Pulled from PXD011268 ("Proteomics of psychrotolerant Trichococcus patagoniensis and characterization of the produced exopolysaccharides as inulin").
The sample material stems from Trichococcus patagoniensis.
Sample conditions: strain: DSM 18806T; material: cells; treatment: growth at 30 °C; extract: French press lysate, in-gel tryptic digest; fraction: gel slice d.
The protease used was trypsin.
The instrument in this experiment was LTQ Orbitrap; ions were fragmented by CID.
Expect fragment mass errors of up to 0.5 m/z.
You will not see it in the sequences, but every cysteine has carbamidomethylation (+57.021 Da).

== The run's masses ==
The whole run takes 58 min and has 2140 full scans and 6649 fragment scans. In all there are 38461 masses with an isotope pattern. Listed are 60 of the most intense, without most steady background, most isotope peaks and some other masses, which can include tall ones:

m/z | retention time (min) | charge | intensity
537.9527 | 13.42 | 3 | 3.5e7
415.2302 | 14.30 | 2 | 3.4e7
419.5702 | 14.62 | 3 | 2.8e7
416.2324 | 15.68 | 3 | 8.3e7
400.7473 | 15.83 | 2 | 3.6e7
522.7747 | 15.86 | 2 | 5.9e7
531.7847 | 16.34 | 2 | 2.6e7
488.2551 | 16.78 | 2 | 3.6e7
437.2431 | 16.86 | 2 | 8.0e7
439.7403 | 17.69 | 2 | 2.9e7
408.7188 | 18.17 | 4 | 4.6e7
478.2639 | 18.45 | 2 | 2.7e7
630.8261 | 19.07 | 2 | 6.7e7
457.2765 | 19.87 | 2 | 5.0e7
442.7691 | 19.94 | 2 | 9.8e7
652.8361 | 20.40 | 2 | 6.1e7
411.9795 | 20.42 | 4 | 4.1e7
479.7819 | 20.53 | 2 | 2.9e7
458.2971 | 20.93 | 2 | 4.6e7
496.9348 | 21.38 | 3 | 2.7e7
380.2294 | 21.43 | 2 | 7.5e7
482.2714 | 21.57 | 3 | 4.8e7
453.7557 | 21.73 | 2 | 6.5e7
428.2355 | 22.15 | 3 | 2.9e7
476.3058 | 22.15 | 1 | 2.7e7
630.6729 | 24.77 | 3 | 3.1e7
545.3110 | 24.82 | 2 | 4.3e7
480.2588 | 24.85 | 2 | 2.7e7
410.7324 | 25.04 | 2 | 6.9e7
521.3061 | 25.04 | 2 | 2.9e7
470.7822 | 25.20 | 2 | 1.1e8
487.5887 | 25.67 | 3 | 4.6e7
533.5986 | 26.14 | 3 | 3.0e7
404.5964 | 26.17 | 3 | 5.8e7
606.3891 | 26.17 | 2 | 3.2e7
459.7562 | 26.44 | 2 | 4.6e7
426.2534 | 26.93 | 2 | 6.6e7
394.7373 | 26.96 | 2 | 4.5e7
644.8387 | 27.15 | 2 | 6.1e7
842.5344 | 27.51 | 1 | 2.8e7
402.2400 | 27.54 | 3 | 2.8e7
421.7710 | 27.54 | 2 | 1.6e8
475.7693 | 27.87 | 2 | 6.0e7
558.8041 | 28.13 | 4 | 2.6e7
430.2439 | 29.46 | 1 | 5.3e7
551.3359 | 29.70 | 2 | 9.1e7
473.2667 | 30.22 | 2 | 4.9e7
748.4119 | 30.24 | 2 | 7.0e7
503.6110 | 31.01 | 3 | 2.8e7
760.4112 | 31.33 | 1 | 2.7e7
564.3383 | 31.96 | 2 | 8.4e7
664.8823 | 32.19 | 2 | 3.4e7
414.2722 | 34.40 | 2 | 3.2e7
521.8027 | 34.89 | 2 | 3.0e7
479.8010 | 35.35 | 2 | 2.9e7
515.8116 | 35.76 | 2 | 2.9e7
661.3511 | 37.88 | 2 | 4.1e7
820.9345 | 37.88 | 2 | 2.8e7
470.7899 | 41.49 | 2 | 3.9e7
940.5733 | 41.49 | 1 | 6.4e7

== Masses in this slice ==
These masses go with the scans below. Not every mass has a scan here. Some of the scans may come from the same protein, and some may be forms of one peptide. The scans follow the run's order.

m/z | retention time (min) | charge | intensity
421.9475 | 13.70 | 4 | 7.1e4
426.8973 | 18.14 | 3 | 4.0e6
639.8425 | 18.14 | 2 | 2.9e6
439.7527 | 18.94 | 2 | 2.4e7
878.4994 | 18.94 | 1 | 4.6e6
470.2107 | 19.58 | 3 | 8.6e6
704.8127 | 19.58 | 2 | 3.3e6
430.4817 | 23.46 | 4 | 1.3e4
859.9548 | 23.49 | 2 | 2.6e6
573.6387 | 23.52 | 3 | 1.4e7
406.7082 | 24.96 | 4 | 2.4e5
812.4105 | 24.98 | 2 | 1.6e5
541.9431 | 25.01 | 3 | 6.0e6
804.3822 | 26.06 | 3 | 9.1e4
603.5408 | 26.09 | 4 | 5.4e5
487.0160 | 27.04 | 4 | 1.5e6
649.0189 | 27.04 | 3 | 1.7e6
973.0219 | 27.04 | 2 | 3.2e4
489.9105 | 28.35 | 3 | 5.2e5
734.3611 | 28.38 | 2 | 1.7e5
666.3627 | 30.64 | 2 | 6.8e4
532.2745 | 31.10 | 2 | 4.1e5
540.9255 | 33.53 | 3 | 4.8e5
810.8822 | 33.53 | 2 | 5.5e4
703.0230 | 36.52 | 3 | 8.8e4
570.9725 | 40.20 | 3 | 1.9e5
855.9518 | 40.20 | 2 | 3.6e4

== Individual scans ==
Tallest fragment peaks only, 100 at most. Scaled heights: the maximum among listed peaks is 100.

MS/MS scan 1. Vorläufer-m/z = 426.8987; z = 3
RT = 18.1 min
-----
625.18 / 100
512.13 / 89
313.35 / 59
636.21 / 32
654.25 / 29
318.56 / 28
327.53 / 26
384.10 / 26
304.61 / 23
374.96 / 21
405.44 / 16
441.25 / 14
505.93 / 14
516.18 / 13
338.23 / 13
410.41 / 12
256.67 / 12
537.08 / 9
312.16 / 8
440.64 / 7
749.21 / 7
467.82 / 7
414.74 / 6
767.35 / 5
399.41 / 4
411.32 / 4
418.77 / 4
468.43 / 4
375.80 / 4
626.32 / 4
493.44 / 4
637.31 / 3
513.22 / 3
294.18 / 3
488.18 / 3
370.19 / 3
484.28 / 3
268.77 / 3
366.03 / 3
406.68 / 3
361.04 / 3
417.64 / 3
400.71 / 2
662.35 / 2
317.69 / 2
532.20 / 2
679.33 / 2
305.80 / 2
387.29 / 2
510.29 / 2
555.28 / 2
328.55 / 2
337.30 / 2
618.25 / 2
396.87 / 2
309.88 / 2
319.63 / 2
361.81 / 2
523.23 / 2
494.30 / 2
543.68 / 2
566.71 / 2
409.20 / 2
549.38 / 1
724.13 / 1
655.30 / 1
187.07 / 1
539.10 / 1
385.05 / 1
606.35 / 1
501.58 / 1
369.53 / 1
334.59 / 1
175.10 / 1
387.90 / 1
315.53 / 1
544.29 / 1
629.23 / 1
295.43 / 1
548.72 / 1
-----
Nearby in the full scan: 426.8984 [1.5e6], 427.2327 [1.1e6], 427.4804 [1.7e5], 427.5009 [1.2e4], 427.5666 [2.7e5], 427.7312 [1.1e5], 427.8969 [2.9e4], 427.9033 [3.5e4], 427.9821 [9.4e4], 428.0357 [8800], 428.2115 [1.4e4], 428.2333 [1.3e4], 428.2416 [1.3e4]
Ion assignments: 294.18 y2, 512.13 y4, 256.67 y4^2+, 625.18 y5, 313.35 y5^2+, 654.25 b6, 327.53 b6^2+, 767.35 b7, 318.56 b6-H2O^2+, 384.10 b7^2+ or y10^3+, 441.25 y3 or b4-NH3, 513.22 y4 13C, 626.32 y5 13C, 655.30 b6 13C
Best match: EKLSPVLAM[Oxidation]M[Oxidation]K
Certainty: 0.99
Source protein: Aldehyde-alcohol dehydrogenase (C8U37_1337, A0A2T5I843)

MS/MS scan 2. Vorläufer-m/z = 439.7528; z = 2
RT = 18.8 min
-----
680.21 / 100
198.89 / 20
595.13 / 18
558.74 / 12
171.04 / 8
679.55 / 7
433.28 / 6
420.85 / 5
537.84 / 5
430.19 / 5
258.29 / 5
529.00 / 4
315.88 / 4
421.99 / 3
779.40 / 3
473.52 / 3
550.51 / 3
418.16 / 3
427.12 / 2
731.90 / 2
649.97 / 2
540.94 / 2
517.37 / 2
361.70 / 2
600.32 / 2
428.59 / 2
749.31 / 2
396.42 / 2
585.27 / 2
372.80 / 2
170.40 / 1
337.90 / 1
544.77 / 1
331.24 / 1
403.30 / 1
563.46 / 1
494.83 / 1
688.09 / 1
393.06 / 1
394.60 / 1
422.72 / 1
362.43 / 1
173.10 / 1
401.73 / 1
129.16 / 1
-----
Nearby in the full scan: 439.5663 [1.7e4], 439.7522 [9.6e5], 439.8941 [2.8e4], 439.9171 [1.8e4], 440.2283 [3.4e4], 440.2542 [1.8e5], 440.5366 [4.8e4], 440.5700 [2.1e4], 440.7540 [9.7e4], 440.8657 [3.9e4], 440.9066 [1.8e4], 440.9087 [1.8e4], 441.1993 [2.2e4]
Ion assignments: 680.21 y6, 779.40 y7, 198.89 b2, 171.04 a2
Best match: VVYDAAIK
Certainty: 0.98
Source protein: Aldehyde-alcohol dehydrogenase (C8U37_1337, A0A2T5I843)

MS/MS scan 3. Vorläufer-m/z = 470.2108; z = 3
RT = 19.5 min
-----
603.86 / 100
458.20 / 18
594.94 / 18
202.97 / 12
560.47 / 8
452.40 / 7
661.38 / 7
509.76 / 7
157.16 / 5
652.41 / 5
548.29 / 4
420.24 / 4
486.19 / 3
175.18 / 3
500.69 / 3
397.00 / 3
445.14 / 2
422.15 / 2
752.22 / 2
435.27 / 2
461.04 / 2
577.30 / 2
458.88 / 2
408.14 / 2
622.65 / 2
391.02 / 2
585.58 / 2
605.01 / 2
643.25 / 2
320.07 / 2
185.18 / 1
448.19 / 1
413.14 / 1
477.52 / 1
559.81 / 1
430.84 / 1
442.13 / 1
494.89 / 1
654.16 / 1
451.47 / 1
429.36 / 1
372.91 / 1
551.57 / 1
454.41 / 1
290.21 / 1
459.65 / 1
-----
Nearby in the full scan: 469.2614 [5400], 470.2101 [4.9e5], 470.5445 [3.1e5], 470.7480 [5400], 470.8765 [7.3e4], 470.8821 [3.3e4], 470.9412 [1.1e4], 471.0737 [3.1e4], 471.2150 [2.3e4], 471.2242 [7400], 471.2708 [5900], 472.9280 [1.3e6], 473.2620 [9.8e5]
Ion assignments: 420.24 y3, 548.29 y4, 752.22 y6, 445.14 y7^2+, 509.76 y8^2+, 560.47 y9^2+, 603.86 y10^2+, 661.38 y11^2+, 202.97 b2, 594.94 y10-H2O^2+, 422.15 b8-H2O^2+, 486.19 b9-H2O^2+, 175.18 a2
Best match: SDSTEHGFQLCK
Certainty: 0.99
Source protein: Aldehyde-alcohol dehydrogenase (C8U37_1337, A0A2T5I843)

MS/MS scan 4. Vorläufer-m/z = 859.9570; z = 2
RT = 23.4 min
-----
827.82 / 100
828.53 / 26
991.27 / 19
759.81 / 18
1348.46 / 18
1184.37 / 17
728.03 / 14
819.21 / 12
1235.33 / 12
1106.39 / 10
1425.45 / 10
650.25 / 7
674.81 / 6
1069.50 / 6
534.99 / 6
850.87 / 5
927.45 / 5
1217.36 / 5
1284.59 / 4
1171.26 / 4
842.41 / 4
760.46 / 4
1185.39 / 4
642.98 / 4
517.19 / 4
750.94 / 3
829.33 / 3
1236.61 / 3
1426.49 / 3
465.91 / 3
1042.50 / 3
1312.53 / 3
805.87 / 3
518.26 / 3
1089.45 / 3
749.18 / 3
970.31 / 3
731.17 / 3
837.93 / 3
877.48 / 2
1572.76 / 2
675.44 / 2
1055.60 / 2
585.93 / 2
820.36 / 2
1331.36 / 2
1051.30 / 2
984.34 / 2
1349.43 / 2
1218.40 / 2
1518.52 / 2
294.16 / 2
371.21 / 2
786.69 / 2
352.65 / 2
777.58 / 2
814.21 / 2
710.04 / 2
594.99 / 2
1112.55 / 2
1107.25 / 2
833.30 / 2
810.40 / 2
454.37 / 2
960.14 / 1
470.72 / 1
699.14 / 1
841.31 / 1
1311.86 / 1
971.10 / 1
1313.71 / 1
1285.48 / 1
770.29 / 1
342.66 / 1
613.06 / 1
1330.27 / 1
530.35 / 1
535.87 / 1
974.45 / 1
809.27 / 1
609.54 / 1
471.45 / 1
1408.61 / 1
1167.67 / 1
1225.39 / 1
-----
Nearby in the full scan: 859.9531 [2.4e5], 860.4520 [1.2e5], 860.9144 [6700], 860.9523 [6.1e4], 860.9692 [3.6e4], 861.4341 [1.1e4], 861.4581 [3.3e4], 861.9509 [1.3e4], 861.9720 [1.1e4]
Ion assignments: 534.99 y4, 650.25 y5, 749.18 y6, 991.27 y8, 1106.39 y9, 1235.33 y10, 1348.46 y11, 674.81 y11^2+, 759.81 y13^2+, 728.03 b7, 842.41 b8, 970.31 b9, 1069.50 b10, 1184.37 b11, 1312.53 b12, 1425.45 b13, 1572.76 b14, 517.19 y4-H2O, 1217.36 y10-H2O, 465.91 b5-H2O, 850.87 p-H2O^2+, 535.87 y4 13C, 1107.25 y9 13C, 1185.39 b11 13C, 1313.71 b12 13C, 1349.43 y11 13C, 1426.49 b13 13C
Best match: TVGIIEDNKVDQIM[Oxidation]K
Certainty: 0.99
Source protein: Aldehyde-alcohol dehydrogenase (C8U37_1337, A0A2T5I843)

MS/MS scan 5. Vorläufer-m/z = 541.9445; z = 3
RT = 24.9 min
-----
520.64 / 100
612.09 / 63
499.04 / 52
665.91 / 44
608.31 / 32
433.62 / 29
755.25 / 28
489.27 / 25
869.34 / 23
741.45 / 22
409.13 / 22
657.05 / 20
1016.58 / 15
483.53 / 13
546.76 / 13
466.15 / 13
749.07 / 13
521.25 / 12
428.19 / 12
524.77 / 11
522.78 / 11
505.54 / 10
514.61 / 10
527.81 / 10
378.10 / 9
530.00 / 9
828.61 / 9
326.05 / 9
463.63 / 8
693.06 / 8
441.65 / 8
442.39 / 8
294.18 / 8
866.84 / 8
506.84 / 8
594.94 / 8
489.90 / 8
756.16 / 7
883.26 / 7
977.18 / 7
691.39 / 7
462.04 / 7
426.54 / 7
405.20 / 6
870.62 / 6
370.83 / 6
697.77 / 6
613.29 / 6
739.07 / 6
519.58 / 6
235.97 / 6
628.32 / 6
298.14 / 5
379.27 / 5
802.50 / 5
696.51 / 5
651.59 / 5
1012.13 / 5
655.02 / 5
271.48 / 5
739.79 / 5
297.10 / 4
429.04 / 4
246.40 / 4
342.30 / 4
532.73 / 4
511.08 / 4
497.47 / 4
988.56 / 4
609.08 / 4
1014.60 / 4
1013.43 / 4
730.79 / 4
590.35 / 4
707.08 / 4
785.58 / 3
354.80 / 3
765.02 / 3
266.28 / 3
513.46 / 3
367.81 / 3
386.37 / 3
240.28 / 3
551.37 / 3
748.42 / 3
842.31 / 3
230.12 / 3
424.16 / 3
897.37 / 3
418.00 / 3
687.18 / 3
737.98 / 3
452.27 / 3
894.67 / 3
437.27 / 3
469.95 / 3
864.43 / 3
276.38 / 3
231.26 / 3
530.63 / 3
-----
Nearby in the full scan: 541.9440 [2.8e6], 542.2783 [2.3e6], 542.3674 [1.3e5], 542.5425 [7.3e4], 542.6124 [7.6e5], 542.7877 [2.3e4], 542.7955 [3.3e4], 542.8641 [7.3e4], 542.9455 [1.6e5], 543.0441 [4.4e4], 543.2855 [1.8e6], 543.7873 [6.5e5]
Ion assignments: 294.18 y2, 608.31 y5, 755.25 y6, 378.10 y6^2+, 883.26 y7, 442.39 y7^2+, 499.04 b4, 612.09 b5, 741.45 b6, 869.34 b7, 1016.58 b8, 665.91 b11^2+, 613.29 b5 13C, 756.16 y6 13C
Best match: RNDLIEQFGKEM[Oxidation]K
Certainty: 0.99
Source protein: Aldehyde-alcohol dehydrogenase (C8U37_1337, A0A2T5I843)

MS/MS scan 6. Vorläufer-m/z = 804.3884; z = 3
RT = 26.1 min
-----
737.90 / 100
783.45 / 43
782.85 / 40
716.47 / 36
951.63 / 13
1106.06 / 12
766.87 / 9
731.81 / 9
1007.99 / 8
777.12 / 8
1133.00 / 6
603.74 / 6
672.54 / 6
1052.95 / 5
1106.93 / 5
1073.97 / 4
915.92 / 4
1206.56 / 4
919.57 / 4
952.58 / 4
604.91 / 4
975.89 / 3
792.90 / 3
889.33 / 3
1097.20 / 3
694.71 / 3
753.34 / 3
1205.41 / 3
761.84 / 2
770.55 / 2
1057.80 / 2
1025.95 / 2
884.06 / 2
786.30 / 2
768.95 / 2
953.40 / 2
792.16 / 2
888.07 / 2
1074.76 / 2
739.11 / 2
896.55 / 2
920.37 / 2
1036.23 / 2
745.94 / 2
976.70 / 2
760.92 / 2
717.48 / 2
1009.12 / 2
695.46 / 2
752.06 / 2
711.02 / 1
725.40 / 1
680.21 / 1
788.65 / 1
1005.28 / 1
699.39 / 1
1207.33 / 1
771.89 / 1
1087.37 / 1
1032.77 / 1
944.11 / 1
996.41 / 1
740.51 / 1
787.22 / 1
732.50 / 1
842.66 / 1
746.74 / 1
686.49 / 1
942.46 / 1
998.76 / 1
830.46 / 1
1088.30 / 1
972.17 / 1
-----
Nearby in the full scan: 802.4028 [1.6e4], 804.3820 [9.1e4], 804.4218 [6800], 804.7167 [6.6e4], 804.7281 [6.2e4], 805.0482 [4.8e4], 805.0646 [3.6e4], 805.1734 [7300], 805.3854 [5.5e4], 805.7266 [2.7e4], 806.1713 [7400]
Ion assignments: 889.33 y7, 1206.56 y10, 768.95 y13^2+, 915.92 y15^2+, 951.63 y16^2+, 1007.99 y17^2+, 1106.06 y19^2+, 737.90 y19^3+, 766.87 y20^3+, 761.84 b14^2+, 1133.00 b20^2+, 731.81 y19-H2O^3+
Best match: LSPVLAM[Oxidation]M[Oxidation]KSDSTEHGFQLCK
Certainty: 0.99
Source protein: Aldehyde-alcohol dehydrogenase (C8U37_1337, A0A2T5I843)

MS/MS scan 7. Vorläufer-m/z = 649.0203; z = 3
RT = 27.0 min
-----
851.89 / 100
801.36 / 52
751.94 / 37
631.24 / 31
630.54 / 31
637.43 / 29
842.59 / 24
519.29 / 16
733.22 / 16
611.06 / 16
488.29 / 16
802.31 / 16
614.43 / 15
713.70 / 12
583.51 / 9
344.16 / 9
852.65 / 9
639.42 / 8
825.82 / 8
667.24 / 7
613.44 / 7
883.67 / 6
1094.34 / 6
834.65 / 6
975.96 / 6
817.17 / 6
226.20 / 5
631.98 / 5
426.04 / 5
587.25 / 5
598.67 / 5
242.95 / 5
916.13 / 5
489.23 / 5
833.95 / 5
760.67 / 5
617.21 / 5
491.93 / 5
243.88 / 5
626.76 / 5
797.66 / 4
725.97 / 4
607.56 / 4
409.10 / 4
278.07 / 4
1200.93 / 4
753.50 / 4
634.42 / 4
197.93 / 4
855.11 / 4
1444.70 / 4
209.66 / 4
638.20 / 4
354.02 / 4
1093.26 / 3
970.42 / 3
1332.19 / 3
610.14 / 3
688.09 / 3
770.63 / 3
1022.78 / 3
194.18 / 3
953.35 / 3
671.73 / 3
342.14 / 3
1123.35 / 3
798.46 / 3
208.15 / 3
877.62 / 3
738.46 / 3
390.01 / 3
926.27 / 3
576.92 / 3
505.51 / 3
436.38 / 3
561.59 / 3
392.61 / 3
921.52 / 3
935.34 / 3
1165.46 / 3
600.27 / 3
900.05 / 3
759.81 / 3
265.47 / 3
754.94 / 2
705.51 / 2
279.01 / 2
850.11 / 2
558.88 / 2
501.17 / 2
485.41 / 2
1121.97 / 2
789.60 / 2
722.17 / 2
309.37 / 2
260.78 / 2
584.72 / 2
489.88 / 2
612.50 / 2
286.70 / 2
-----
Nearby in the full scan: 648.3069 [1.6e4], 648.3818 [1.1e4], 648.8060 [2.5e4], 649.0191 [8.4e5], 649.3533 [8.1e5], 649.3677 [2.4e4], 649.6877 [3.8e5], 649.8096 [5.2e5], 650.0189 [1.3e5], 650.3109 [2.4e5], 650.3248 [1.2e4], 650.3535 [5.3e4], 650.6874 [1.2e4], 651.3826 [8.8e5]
Ion assignments: 278.07 y2, 519.29 y4, 634.42 y5, 733.22 y6, 488.29 y8^2+, 751.94 y13^2+, 801.36 y14^2+, 851.89 y15^2+, 916.13 y16^2+, 344.16 b3, 613.44 b6, 970.42 b9, 713.70 b13^2+, 900.05 b16^2+
Best match: NKTVGIIEDNKVDQIMK
Certainty: 0.99
Source protein: Aldehyde-alcohol dehydrogenase (C8U37_1337, A0A2T5I843)

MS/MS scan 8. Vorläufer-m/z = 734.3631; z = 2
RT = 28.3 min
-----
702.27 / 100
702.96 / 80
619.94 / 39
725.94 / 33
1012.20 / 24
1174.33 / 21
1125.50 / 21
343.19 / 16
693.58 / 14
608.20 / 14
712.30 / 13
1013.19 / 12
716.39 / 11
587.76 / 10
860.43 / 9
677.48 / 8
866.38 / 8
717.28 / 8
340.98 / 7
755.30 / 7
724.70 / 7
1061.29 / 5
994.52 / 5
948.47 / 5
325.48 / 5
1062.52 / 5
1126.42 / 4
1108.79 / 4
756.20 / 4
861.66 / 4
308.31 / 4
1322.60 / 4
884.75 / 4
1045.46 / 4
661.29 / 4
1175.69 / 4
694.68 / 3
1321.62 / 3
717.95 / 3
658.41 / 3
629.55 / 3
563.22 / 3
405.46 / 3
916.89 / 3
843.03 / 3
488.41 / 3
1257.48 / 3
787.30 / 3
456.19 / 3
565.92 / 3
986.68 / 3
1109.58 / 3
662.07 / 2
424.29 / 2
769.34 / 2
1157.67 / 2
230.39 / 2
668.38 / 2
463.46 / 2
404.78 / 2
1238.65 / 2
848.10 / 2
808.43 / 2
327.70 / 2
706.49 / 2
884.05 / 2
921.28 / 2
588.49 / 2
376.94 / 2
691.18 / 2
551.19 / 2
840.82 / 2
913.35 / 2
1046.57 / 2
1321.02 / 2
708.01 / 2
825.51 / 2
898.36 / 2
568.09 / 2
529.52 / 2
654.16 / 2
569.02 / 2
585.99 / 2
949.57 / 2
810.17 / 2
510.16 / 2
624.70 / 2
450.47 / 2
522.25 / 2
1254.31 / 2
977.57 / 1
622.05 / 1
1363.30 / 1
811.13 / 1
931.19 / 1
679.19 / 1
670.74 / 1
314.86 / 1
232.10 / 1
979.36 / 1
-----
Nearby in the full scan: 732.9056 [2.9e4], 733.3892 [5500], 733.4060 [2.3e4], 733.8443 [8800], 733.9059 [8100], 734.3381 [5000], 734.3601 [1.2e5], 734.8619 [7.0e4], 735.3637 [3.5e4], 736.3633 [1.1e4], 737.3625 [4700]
Against scan 5, the neutral mass is about 156.10 Da lighter. Recurring here: scan 5's y5 and y6. Shifted by that mass, divided by the ion's charge: scan 5's b4 to 343.19 (b3 here), b5 to 456.19 (b4 here), b8 to 860.43 (b7 here), b11^2+ to 587.76 (b10^2+ here).
Ion assignments: 608.20 y5, 755.30 y6, 1012.20 y8, 1125.50 y9, 563.22 y9^2+, 1238.65 y10, 619.94 y10^2+, 677.48 y11^2+, 343.19 b3, 456.19 b4, 860.43 b7, 1045.46 b9, 1174.33 b10, 587.76 b10^2+, 1321.62 b11, 866.38 y7-NH3, 994.52 y8-H2O, 756.20 y6 13C, 1013.19 y8 13C, 1046.57 b9 13C, 1126.42 y9 13C
Best match: NDLIEQFGKEM[Oxidation]K
Certainty: 0.99
Source protein: Aldehyde-alcohol dehydrogenase (C8U37_1337, A0A2T5I843)

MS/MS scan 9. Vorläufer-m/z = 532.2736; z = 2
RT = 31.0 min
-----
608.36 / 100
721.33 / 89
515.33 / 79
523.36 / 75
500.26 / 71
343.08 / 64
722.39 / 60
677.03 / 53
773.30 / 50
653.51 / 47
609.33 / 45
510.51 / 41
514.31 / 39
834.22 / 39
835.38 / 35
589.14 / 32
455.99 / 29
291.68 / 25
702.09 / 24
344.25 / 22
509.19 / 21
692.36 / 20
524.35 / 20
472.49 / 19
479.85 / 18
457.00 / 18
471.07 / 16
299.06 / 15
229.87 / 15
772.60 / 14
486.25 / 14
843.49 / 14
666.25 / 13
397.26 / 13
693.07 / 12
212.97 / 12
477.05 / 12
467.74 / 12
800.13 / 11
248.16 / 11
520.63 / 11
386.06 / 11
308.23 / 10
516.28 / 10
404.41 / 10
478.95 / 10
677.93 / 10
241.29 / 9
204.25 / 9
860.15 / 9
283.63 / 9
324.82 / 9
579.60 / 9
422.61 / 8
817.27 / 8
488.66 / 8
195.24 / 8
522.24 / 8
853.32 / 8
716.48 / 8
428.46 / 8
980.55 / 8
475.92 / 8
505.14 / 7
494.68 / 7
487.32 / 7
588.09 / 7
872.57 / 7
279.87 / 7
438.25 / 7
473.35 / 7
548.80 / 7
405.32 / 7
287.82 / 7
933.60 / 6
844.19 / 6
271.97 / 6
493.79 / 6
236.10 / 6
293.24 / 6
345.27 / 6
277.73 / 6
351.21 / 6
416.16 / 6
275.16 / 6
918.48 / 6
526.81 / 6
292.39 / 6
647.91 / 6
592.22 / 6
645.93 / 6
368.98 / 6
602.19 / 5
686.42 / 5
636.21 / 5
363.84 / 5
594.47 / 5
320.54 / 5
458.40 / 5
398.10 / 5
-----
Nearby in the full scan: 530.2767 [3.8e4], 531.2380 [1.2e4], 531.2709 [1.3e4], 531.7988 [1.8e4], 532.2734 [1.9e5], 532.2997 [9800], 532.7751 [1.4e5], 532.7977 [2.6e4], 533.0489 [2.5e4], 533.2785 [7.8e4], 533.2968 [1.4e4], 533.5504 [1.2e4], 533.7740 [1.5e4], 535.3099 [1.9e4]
Compared with scan 8, this peptide measures about 404.18 Da lighter. Recurring here: that scan's b3 and b4. Shifted by that mass: scan 8's y5 to 204.25 (y2 here), y6 to 351.21 (y3 here), y8 to 608.36 (y5 here), y9 to 721.33 (y6 here), y10 to 834.22 (y7 here).
Ion assignments: 204.25 y2, 351.21 y3, 608.36 y5, 721.33 y6, 834.22 y7, 229.87 b2, 343.08 b3, 455.99 b4, 212.97 b2-NH3, 438.25 b4-H2O, 523.36 p-H2O^2+, 609.33 y5 13C
Best match: NDLIEQFGK
Certainty: 0.98
Source protein: Aldehyde-alcohol dehydrogenase (C8U37_1337, A0A2T5I843)

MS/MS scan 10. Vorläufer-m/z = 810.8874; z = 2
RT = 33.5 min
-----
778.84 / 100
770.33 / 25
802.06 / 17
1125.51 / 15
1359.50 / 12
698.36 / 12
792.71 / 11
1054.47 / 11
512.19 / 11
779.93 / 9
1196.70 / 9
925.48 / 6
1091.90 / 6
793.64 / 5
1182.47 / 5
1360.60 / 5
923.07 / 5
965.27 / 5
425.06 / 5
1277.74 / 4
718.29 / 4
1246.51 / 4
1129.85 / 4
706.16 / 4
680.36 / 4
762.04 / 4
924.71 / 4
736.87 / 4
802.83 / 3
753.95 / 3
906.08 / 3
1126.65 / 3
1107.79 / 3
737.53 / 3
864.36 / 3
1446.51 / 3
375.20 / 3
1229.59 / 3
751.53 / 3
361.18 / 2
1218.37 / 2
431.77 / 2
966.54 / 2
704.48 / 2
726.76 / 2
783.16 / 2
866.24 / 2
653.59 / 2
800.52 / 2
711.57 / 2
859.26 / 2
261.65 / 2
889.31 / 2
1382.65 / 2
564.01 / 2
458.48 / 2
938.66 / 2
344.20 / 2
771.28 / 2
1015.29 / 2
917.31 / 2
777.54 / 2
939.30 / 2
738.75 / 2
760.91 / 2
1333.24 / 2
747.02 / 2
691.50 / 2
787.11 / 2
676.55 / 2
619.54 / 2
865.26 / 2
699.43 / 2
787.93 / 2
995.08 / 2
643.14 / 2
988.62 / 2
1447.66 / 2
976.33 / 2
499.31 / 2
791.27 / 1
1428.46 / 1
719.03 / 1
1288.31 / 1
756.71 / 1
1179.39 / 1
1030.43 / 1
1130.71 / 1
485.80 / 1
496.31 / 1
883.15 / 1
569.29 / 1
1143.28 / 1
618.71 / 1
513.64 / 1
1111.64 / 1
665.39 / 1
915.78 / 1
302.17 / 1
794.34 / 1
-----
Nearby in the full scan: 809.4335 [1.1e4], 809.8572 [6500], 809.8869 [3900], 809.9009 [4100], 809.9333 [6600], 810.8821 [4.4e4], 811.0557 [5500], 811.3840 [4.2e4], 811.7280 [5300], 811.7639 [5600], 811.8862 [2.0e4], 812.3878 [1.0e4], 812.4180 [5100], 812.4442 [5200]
Ion assignments: 375.20 y3, 512.19 y4, 698.36 y5, 925.48 y7, 1054.47 y8, 1125.51 y9, 1196.70 y10, 1359.50 y11, 753.95 y12^2+, 425.06 b3, 1246.51 b10, 1446.51 b12, 802.06 p-H2O^2+, 699.43 y5 13C, 1126.65 y9 13C, 1360.60 y11 13C, 1447.66 b12 13C
Best match: NM[Oxidation]YAAENIWHSIR
Certainty: 0.99
Source protein: Aldehyde-alcohol dehydrogenase (C8U37_1337, A0A2T5I843)

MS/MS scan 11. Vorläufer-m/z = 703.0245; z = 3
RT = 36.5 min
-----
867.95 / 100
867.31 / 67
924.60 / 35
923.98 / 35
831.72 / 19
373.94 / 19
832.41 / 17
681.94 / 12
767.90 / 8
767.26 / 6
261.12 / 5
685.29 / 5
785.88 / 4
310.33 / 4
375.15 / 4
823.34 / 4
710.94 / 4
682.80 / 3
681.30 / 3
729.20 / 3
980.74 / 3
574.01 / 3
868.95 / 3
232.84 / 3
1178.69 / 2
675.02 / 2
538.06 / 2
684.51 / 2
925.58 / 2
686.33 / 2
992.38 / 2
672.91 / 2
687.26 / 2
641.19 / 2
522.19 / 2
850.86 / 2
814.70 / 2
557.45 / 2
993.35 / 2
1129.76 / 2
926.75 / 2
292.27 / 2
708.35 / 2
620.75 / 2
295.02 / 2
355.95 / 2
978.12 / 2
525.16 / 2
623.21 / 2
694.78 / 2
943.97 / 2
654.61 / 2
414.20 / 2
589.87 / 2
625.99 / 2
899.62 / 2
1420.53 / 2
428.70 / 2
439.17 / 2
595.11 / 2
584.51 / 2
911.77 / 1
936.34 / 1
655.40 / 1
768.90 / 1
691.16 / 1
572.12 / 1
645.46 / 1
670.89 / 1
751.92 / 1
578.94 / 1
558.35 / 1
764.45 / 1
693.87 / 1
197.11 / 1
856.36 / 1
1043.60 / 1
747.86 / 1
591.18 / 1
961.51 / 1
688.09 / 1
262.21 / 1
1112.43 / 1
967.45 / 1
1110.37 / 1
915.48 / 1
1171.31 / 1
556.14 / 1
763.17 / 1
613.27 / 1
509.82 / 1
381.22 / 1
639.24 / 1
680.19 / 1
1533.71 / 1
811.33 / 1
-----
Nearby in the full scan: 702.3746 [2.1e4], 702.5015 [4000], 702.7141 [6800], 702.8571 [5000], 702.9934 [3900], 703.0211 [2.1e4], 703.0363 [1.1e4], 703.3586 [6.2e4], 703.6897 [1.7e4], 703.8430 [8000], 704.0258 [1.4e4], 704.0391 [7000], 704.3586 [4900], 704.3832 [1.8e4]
Ion assignments: 710.94 y13^2+, 767.26 y14^2+, 831.72 y15^2+, 867.31 y16^2+, 923.98 y17^2+, 261.12 b2, 373.94 b3, 574.01 b5, 785.88 b15-H2O^2+, 232.84 a2
Best match: M[Oxidation]LIAELPGVGAEYPMSREK
Certainty: 0.99
Source protein: Aldehyde-alcohol dehydrogenase (C8U37_1337, A0A2T5I843)

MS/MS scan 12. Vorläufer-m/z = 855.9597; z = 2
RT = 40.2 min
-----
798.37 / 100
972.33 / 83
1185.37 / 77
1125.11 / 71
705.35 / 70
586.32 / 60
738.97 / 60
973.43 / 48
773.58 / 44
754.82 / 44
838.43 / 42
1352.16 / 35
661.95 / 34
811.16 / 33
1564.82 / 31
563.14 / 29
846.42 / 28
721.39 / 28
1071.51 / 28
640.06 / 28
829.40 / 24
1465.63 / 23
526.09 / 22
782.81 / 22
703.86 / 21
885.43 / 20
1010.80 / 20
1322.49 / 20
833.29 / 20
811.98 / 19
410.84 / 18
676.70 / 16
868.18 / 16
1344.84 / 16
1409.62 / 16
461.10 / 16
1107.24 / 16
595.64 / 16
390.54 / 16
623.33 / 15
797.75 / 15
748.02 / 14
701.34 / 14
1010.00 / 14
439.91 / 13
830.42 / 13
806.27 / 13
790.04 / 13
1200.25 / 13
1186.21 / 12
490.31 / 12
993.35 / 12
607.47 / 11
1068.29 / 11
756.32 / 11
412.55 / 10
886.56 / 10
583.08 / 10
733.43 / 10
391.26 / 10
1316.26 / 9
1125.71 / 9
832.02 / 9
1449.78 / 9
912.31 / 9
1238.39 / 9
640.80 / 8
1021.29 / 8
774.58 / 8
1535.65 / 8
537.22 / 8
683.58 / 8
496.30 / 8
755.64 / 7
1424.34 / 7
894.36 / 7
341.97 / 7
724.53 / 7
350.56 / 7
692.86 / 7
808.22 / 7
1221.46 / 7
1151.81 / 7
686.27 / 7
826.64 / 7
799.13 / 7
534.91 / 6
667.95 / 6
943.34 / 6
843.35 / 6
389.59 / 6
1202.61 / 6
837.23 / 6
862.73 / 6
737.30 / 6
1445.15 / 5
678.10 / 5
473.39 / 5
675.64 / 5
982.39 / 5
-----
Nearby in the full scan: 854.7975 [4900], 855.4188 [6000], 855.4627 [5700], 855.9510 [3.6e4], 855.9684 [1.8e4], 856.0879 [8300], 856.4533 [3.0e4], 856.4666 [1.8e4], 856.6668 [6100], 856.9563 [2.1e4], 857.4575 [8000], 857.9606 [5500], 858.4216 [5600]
Ion assignments: 473.39 y4, 586.32 y5, 701.34 y6, 885.43 y8, 972.33 y9, 1071.51 y10, 1185.37 y11, 1322.49 y12, 661.95 y12^2+, 1409.62 y13, 705.35 y13^2+, 754.82 y14^2+, 798.37 y15^2+, 526.09 b5, 640.06 b6, 738.97 b7, 1238.39 b12, 1465.63 b14, 733.43 b14^2+, 1564.82 b15, 341.97 y3-H2O, 721.39 b7-H2O, 808.22 b8-H2O, 993.35 b10-NH3, 1107.24 b11-H2O, 1221.46 b12-NH3, 982.39 a10, 886.56 y8 13C, 973.43 y9 13C, 1186.21 y11 13C
Best match: N[Deamidated]SVSHNVSALDLLNVK
Certainty: 0.98
Source protein: Aldehyde-alcohol dehydrogenase (C8U37_1337, A0A2T5I843)

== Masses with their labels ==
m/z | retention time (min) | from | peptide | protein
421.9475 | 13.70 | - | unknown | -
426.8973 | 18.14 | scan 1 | EKLSPVLAM[Oxidation]M[Oxidation]K | Aldehyde-alcohol dehydrogenase (A0A2T5I843)
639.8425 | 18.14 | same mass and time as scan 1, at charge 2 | EKLSPVLAM[Oxidation]M[Oxidation]K | Aldehyde-alcohol dehydrogenase (A0A2T5I843)
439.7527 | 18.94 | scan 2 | VVYDAAIK | Aldehyde-alcohol dehydrogenase (A0A2T5I843)
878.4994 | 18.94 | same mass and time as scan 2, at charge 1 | VVYDAAIK | Aldehyde-alcohol dehydrogenase (A0A2T5I843)
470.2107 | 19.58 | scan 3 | SDSTEHGFQLCK | Aldehyde-alcohol dehydrogenase (A0A2T5I843)
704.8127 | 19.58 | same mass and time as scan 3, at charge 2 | SDSTEHGFQLCK | Aldehyde-alcohol dehydrogenase (A0A2T5I843)
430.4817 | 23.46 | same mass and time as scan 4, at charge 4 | TVGIIEDNKVDQIM[Oxidation]K | Aldehyde-alcohol dehydrogenase (A0A2T5I843)
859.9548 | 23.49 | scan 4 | TVGIIEDNKVDQIM[Oxidation]K | Aldehyde-alcohol dehydrogenase (A0A2T5I843)
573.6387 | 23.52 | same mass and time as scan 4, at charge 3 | TVGIIEDNKVDQIM[Oxidation]K | Aldehyde-alcohol dehydrogenase (A0A2T5I843)
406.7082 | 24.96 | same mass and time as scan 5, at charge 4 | RNDLIEQFGKEM[Oxidation]K | Aldehyde-alcohol dehydrogenase (A0A2T5I843)
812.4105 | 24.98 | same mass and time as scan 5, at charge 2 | RNDLIEQFGKEM[Oxidation]K | Aldehyde-alcohol dehydrogenase (A0A2T5I843)
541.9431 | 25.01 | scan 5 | RNDLIEQFGKEM[Oxidation]K | Aldehyde-alcohol dehydrogenase (A0A2T5I843)
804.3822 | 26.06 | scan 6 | LSPVLAM[Oxidation]M[Oxidation]KSDSTEHGFQLCK | Aldehyde-alcohol dehydrogenase (A0A2T5I843)
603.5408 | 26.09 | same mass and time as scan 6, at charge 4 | LSPVLAM[Oxidation]M[Oxidation]KSDSTEHGFQLCK | Aldehyde-alcohol dehydrogenase (A0A2T5I843)
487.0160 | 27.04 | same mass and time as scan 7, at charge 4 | NKTVGIIEDNKVDQIMK | Aldehyde-alcohol dehydrogenase (A0A2T5I843)
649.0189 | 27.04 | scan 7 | NKTVGIIEDNKVDQIMK | Aldehyde-alcohol dehydrogenase (A0A2T5I843)
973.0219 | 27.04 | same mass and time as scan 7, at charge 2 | NKTVGIIEDNKVDQIMK | Aldehyde-alcohol dehydrogenase (A0A2T5I843)
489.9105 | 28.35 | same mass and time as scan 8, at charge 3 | NDLIEQFGKEM[Oxidation]K | Aldehyde-alcohol dehydrogenase (A0A2T5I843)
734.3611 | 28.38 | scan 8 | NDLIEQFGKEM[Oxidation]K | Aldehyde-alcohol dehydrogenase (A0A2T5I843)
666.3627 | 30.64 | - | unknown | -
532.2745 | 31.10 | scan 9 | NDLIEQFGK | Aldehyde-alcohol dehydrogenase (A0A2T5I843)
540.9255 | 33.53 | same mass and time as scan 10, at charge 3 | NM[Oxidation]YAAENIWHSIR | Aldehyde-alcohol dehydrogenase (A0A2T5I843)
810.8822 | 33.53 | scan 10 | NM[Oxidation]YAAENIWHSIR | Aldehyde-alcohol dehydrogenase (A0A2T5I843)
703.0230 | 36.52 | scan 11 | M[Oxidation]LIAELPGVGAEYPMSREK | Aldehyde-alcohol dehydrogenase (A0A2T5I843)
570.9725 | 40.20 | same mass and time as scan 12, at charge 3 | N[Deamidated]SVSHNVSALDLLNVK | Aldehyde-alcohol dehydrogenase (A0A2T5I843)
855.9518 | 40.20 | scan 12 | N[Deamidated]SVSHNVSALDLLNVK | Aldehyde-alcohol dehydrogenase (A0A2T5I843)

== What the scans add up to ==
- Scans 1, 2, 3, 4, 5, 6, 7, 8, 9, 10, 11 and 12: 12 peptides of Aldehyde-alcohol dehydrogenase (C8U37_1337, A0A2T5I843). These scans cover residues 81-93, 95-111, 164-171, 332-371, 389-401 and 437-452 of its 867 residues.